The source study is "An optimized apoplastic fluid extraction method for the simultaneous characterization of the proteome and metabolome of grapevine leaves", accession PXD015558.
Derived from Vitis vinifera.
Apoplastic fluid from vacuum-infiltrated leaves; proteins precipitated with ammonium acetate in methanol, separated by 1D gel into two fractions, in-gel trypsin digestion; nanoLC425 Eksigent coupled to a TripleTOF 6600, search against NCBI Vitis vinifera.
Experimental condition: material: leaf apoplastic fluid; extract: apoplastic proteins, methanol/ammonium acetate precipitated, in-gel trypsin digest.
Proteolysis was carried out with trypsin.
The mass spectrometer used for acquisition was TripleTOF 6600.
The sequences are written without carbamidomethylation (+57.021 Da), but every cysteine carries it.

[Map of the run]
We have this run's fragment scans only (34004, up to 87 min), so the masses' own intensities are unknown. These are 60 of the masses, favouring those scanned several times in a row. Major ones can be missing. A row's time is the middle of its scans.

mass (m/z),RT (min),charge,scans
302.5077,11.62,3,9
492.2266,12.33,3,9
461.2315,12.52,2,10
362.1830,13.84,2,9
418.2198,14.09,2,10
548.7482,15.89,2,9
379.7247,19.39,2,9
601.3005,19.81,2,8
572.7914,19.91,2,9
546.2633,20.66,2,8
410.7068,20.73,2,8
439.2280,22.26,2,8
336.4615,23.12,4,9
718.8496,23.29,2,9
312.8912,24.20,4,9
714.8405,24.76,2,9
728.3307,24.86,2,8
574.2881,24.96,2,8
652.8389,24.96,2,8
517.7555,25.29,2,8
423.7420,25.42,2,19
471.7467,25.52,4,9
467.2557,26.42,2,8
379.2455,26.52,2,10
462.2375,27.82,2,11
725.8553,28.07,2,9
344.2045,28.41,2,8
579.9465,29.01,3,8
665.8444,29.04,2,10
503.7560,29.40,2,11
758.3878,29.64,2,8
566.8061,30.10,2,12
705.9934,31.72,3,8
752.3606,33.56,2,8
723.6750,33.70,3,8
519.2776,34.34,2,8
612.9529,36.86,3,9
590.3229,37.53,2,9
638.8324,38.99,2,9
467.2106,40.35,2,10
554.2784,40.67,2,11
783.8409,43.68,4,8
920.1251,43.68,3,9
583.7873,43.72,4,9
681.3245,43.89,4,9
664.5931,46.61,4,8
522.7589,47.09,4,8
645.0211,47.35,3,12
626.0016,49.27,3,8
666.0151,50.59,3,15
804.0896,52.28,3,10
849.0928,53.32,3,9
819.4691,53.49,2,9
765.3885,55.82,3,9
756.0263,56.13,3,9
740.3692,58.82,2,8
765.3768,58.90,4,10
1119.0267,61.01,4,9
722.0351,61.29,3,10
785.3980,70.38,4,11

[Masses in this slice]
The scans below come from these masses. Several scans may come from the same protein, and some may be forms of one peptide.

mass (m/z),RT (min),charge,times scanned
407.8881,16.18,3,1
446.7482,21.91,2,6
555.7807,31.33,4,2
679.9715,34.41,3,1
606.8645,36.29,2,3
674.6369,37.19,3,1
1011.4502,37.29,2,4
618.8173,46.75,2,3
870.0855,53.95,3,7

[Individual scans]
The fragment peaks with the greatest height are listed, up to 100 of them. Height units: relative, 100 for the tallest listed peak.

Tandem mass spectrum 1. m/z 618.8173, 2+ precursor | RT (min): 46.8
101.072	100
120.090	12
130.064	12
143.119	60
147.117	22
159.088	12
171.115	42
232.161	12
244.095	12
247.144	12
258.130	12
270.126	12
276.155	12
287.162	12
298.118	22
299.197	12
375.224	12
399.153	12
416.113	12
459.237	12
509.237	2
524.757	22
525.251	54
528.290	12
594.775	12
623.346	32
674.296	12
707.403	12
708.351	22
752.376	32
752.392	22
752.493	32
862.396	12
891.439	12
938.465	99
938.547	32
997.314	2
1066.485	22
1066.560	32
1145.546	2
Ion assignments:
ion	m/z
y1	147.117
y2	276.155
y3	375.224
y5	623.346
y6	752.376
y7	938.465
y8	1066.485
b2	171.115
b7	862.396
y8-H2O++	524.757
y8-NH3++	525.251
a2	143.119
int. FV	247.144
imm Q	101.072
Potential peptides:
* GLQWETFVEK (confidence 0.99)

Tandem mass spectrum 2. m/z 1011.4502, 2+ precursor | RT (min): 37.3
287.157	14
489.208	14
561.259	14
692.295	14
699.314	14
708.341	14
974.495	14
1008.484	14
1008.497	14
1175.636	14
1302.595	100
Ion assignments:
ion	m/z
y7	708.341
y9	1008.484
y11	1302.595
y10-H2O++	561.259
Potential peptides:
* GGSLQNYYMYHGGTNFGR (confidence 0.60)

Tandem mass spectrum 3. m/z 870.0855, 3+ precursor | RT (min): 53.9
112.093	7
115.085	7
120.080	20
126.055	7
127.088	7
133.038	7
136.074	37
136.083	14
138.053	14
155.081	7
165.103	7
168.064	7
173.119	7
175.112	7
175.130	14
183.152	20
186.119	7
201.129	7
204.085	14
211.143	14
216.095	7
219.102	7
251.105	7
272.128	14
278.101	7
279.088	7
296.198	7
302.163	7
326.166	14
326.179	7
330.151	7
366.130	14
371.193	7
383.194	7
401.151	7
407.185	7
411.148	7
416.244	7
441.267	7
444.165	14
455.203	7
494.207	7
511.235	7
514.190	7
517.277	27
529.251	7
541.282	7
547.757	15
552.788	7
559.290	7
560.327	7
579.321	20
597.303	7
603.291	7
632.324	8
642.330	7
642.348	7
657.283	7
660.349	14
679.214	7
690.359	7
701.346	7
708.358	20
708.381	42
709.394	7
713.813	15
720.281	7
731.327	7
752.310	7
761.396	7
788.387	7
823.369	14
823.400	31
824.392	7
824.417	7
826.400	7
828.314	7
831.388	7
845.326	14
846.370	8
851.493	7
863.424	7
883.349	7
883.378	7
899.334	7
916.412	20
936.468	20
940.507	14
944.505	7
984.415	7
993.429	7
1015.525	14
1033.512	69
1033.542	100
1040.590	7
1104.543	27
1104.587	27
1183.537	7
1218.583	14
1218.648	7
Ion assignments:
ion	m/z
y5	579.321
y6	708.358
y7	823.400
y8	936.468
y9	1033.542
y9++	517.277
y10	1104.587
y10++	552.788
y11	1218.583
y21+++	788.387
b7	660.349
b8	761.396
y6-H2O	690.359
y9-H2O	1015.525
b6-H2O	529.251
b7-H2O	642.330
int. PID	326.179
int. SYD	366.130
imm F	120.080
imm Y	136.074
y7 isotope	824.392
y7 isotope	824.417
Potential peptides:
* TSGGPFITTSYDYNAPIDEYGLAR (confidence 0.90)

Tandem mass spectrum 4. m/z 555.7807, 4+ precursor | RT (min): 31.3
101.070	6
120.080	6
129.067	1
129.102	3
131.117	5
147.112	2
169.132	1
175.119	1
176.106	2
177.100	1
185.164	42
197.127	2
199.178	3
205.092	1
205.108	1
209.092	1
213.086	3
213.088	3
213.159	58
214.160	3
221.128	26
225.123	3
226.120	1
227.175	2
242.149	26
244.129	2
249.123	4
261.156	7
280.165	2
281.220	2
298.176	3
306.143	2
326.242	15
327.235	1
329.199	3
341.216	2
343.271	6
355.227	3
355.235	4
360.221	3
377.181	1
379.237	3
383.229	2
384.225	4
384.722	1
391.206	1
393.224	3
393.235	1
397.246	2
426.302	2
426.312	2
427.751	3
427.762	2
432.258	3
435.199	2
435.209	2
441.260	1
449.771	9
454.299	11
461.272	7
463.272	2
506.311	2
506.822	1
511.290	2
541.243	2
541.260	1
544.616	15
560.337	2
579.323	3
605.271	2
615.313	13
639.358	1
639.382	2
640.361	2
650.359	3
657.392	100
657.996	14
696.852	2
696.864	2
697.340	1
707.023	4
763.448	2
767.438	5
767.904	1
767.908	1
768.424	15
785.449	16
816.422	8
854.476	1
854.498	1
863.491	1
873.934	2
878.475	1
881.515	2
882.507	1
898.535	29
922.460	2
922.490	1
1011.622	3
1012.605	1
Ion assignments:
ion	m/z
y1	175.119
y4	432.258
y5	579.323
y6	650.359
y7	763.448
y8	878.475
y13++	767.904
y14++	816.422
y14+++	544.616
y15++	873.934
y16++	922.460
y16+++	615.313
y18+++	657.996
y19+++	707.023
b2	249.123
b3	306.143
b4	377.181
a2	221.128
imm F	120.080
Potential peptides:
* TFGAPDPHRPHEDIAFSVAR (confidence 0.99)
Likely interfering peptide: VLLQPVTVNK/2 at m/z 555.85, with y1 147.112, b2 213.159, y2 261.156, b3 326.242, y3 360.221, b4 454.299, y4 461.272, y5 560.337, y6 657.392, y7 785.449, y8 898.535, y9 1011.622

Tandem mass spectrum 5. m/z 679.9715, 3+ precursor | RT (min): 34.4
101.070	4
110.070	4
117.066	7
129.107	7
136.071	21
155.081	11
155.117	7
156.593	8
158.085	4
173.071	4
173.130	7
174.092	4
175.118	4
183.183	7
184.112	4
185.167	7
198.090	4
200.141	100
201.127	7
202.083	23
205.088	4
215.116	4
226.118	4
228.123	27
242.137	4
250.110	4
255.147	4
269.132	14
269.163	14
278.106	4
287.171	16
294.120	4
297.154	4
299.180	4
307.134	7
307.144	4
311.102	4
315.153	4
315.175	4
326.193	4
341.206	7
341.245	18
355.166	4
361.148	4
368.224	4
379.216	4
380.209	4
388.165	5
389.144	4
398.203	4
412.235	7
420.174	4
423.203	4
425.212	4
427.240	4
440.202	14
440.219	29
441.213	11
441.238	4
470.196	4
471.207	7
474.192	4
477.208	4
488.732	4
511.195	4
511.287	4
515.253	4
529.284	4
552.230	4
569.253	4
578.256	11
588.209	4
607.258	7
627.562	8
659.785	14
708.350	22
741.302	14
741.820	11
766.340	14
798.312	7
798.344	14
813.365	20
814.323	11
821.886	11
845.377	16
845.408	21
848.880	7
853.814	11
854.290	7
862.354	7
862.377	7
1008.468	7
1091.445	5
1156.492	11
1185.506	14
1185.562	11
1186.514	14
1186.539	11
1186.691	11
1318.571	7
Ion assignments:
ion	m/z
y1	175.118
y3	379.216
y7	708.350
y8	845.408
y8++	423.203
y9	1008.468
y10++	578.256
y11	1318.571
y11++	659.785
y12++	741.302
y13++	798.344
y14++	862.377
b3	202.083
b4	315.175
y2-NH3	215.116
y10-H2O++	569.253
y13-CH4SO++	766.340
b4-H2O	297.154
b5-H2O	425.212
a3	174.092
a4	287.171
int. NYYM(ox)	588.209
imm Q	101.070
imm H	110.070
Potential peptides:
* GGSLQNYYM(ox)YHGGTNFGR (confidence 0.99)

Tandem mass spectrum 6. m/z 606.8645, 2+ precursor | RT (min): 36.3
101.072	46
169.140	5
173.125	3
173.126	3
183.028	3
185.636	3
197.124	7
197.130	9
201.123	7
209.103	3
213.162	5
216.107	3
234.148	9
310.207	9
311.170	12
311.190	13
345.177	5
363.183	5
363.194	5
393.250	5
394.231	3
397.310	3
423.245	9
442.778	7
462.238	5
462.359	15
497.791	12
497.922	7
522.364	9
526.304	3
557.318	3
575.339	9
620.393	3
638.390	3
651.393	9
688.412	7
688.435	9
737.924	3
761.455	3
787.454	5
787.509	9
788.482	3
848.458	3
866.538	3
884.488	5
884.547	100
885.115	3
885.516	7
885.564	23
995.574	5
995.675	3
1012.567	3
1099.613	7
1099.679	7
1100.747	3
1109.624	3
Ion assignments:
ion	m/z
y2	234.148
y3	363.183
y4	462.238
y5	575.339
y6	688.435
y7	787.509
y8	884.547
y8++	442.778
y9	1012.567
y10	1099.613
b2	201.123
b6	638.390
y3-H2O	345.177
y5-H2O	557.318
y8-H2O	866.538
y9-NH3	995.574
y9-H2O++	497.791
b3-H2O	311.170
b6-H2O	620.393
a2	173.126
int. PV	197.130
int. VL	213.162
int. PVLLV	522.364
imm Q	101.072
y8 isotope	885.564
Potential peptides:
* ISQPVLLVESK (confidence 0.99)

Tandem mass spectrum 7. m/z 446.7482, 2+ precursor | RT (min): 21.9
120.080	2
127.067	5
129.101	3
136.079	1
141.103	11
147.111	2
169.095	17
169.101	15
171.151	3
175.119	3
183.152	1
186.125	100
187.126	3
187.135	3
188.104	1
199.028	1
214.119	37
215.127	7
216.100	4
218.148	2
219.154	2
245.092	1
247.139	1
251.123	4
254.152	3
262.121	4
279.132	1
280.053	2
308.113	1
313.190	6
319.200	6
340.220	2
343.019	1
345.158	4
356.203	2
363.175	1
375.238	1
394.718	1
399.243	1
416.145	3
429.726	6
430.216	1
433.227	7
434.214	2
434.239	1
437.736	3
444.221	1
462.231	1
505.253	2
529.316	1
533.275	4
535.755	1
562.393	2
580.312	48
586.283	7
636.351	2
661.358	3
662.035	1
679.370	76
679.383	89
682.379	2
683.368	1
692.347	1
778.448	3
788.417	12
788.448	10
Ion assignments:
ion	m/z
y1	147.111
y2	218.148
y3	319.200
y4	433.227
y5	580.312
y6	679.383
y7	778.448
b2	214.119
b3	313.190
y1-H2O	129.101
y6-H2O	661.358
a2	186.125
parent-H2O++	437.736
int. NT-CO	188.104
int. NT	216.100
int. FN	262.121
int. VFNT	462.231
imm F	120.080
a2 isotope	187.126
b2 isotope	215.127
Potential peptides:
* NVVFNTAK (confidence 0.99)

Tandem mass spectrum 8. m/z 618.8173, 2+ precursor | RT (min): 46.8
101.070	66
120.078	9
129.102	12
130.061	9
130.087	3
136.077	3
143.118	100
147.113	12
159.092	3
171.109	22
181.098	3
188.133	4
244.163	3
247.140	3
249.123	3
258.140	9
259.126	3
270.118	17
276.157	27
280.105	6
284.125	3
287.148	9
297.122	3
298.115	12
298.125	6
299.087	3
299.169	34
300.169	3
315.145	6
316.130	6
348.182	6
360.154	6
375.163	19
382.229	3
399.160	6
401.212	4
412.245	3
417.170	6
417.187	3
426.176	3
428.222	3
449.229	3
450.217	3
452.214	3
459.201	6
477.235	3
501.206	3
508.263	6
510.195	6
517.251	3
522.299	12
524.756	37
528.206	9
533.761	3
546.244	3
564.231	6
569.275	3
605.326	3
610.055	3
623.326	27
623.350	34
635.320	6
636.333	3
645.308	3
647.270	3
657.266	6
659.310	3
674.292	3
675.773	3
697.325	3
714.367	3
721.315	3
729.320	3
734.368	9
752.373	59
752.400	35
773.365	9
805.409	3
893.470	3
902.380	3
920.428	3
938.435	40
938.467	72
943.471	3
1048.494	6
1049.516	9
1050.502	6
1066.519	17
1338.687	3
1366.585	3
The same precursor as scan 1 and at about the same time. Recurring here: scan 1's b2, y1, y2, y5, y6 and y7.
Ion assignments:
ion	m/z
y1	147.113
y2	276.157
y4	522.299
y5	623.350
y6	752.373
y7	938.467
y8	1066.519
y8++	533.761
b2	171.109
b3	299.169
y1-H2O	129.102
y1-NH3	130.087
y2-H2O	258.140
y2-NH3	259.126
y5-H2O	605.326
y6-H2O	734.368
y7-H2O	920.428
y8-H2O	1048.494
y8-NH3	1049.516
y8-H2O++	524.756
b6-H2O	697.325
b8-H2O	943.471
a2	143.118
int. FV	247.140
int. TF	249.123
int. QW-CO	287.148
int. WE-H2O	298.115
int. QW	315.145
int. WE	316.130
int. ETFV	477.235
imm Q	101.070
imm F	120.078
imm W	159.092
b3 isotope	300.169
y8-NH3 isotope	1050.502
Potential peptides:
* GLQWETFVEK (confidence 0.99)

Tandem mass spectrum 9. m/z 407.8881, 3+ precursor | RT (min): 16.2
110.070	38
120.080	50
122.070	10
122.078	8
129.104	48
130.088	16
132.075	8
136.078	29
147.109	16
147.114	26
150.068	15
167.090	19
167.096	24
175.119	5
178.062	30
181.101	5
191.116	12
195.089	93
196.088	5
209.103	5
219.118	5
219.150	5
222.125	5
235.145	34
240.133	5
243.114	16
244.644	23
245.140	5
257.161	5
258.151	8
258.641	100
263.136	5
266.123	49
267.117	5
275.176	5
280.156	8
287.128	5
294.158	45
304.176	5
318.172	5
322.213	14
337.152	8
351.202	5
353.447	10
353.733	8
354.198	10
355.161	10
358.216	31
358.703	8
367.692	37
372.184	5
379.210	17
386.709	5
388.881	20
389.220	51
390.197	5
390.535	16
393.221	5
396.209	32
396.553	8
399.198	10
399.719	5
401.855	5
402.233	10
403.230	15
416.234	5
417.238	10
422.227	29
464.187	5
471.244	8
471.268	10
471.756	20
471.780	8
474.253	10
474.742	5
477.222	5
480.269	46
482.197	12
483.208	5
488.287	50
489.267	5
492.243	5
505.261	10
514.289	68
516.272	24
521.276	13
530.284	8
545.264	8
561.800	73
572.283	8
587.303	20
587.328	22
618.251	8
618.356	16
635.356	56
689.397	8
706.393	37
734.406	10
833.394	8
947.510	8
Ion assignments:
ion	m/z
y1	147.114
y2	275.176
y3	389.220
y4	488.287
y4++	244.644
y5	635.356
y5++	318.172
y6	706.393
y7++	422.227
y9++	514.289
y10+++	388.881
b2	195.089
b3	266.123
b4	379.210
b5	516.272
b5++	258.641
b6	587.303
b6++	294.158
b7	734.406
b7++	367.692
b8++	417.238
b9	947.510
b9++	474.253
y1-H2O	129.104
y1-NH3	130.088
y2-H2O	257.161
y2-NH3	258.151
y3-NH3	372.184
y4-NH3	471.268
b4-H2O++	181.101
a2	167.090
int. AF-CO	191.116
int. HA	209.103
int. AF	219.118
int. NQ	243.114
int. ALHA	393.221
imm H	110.070
imm F	120.080
Potential peptides:
* GHALHAFVNQK (confidence 0.99)

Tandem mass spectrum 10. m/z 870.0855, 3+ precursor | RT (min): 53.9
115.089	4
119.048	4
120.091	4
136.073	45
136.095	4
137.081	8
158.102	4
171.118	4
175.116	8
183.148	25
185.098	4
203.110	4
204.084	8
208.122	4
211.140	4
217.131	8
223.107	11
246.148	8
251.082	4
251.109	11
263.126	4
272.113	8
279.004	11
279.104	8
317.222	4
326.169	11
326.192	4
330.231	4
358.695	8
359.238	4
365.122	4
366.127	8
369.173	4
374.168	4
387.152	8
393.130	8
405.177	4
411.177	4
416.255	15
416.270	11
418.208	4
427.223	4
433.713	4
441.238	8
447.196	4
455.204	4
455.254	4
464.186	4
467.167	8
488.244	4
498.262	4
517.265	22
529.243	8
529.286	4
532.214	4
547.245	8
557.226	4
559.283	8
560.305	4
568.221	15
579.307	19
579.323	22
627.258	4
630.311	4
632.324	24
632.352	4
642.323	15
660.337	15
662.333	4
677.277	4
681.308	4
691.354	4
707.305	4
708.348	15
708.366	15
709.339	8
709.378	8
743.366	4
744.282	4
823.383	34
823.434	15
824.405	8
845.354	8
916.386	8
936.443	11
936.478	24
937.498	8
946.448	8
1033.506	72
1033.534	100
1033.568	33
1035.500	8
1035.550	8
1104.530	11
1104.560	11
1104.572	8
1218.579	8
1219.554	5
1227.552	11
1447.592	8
The same precursor as scan 3 and at about the same time. Recurring here: that scan's y5, y6, y7, y8, y9, y9++, y10 and y11.
Ion assignments:
ion	m/z
y1	175.116
y2	246.148
y3	359.238
y4	416.255
y5	579.323
y6	708.366
y7	823.383
y8	936.478
y9	1033.534
y9++	517.265
y10	1104.572
y11	1218.579
y12++	691.354
b6	547.245
b7	660.337
b12	1227.552
b6-H2O	529.243
b7-H2O	642.323
b8-H2O	743.366
int. PID	326.169
int. SYD	366.127
int. PFITT	560.305
imm Y	136.073
y6 isotope	709.378
Potential peptides:
* TSGGPFITTSYDYNAPIDEYGLAR (confidence 0.99)

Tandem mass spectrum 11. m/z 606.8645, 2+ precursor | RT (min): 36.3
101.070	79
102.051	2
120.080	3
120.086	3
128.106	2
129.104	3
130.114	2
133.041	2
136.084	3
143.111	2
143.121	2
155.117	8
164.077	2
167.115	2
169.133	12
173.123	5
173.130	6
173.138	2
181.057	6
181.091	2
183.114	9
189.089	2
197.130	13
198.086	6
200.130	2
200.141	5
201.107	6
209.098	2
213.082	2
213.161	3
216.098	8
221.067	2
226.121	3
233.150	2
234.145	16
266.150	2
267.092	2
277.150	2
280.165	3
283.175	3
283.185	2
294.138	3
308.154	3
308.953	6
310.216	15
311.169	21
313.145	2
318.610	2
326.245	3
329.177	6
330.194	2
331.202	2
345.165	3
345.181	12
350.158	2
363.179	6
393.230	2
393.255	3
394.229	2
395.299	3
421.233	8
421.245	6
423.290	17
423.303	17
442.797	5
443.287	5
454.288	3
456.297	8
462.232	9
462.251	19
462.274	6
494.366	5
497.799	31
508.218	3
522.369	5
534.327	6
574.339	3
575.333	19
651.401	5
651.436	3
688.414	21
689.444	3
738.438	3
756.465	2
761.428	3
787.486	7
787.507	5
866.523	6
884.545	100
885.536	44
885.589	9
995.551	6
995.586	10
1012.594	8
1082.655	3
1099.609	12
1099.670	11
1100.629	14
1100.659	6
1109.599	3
Same precursor as scan 6 and at about the same time. The peaks in common include that scan's y2, y3, y5, y8 and y10.
Ion assignments:
ion	m/z
y2	234.145
y3	363.179
y4	462.251
y5	575.333
y6	688.414
y7	787.486
y8	884.545
y9	1012.594
y10	1099.609
b3	329.177
y1-H2O	129.104
y3-H2O	345.181
y8-H2O	866.523
y9-NH3	995.586
y9-H2O++	497.799
b2-H2O	183.114
b3-H2O	311.169
a2	173.130
int. SQP	313.145
int. VLL	326.245
int. PVLL	423.290
int. PVLLVE	651.401
imm Q	101.070
imm E	102.051
y8 isotope	885.536
y10 isotope	1100.629
Potential peptides:
* ISQPVLLVESK (confidence 0.99)

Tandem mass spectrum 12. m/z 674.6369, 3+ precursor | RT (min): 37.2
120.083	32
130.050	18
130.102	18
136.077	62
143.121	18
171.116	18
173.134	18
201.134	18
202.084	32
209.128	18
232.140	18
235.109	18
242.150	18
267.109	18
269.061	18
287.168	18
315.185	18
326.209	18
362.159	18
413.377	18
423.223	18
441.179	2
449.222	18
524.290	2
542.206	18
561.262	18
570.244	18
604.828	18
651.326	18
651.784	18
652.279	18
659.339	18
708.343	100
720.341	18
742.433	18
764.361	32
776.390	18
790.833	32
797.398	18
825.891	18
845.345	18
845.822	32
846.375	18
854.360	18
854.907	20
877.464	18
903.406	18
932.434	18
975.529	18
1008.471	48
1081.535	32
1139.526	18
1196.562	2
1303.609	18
Compared with scan 5, the neutral mass is about 16.00 Da lighter. The peaks in common include scan 5's b3, y7 and y9. Moved by the same mass, divided by the ion's charge: that scan's y10++ to 570.244, y11++ to 651.784, y14++ to 854.360.
Ion assignments:
ion	m/z
y2	232.140
y6	651.326
y7	708.343
y9	1008.471
y10	1139.526
y10++	570.244
y11++	651.784
y14++	854.360
b3	202.084
b7	720.341
y10-H2O++	561.262
y14-H2O++	845.345
int. NYY	441.179
imm F	120.083
imm Y	136.077
y11++ isotope	652.279
Potential peptides:
* GGSLQNYYMYHGGTNFGR (confidence 0.90)

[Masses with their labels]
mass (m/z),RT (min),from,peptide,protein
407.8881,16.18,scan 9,GHALHAFVNQK,Beta-galactosidase (D7SWF1)
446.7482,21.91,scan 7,NVVFNTAK,Beta-galactosidase (D7SWF1)
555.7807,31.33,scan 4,TFGAPDPHRPHEDIAFSVAR,Beta-galactosidase (D7SWF1)
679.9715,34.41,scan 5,GGSLQNYYM(ox)YHGGTNFGR,Beta-galactosidase (D7SWF1)
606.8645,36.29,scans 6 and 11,ISQPVLLVESK,Beta-galactosidase (D7SWF1)
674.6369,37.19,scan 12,GGSLQNYYMYHGGTNFGR,Beta-galactosidase (D7SWF1)
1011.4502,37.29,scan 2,GGSLQNYYMYHGGTNFGR (uncertain),"Beta-galactosidase (D7SWF1), if the peptide is right"
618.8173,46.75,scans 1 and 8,GLQWETFVEK,Beta-galactosidase (D7SWF1)
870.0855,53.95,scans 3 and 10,TSGGPFITTSYDYNAPIDEYGLAR,Beta-galactosidase (D7SWF1)

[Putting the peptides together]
- Scans 1, 3, 4, 5, 6, 7, 8, 9, 10, 11 and 12: 7 peptides of Beta-galactosidase (VIT_07s0031g02480, D7SWF1). These scans cover residues 256-275, 280-321, 405-412, 440-449 and 495-516 of its 847 residues. Scan 2 may belong here too.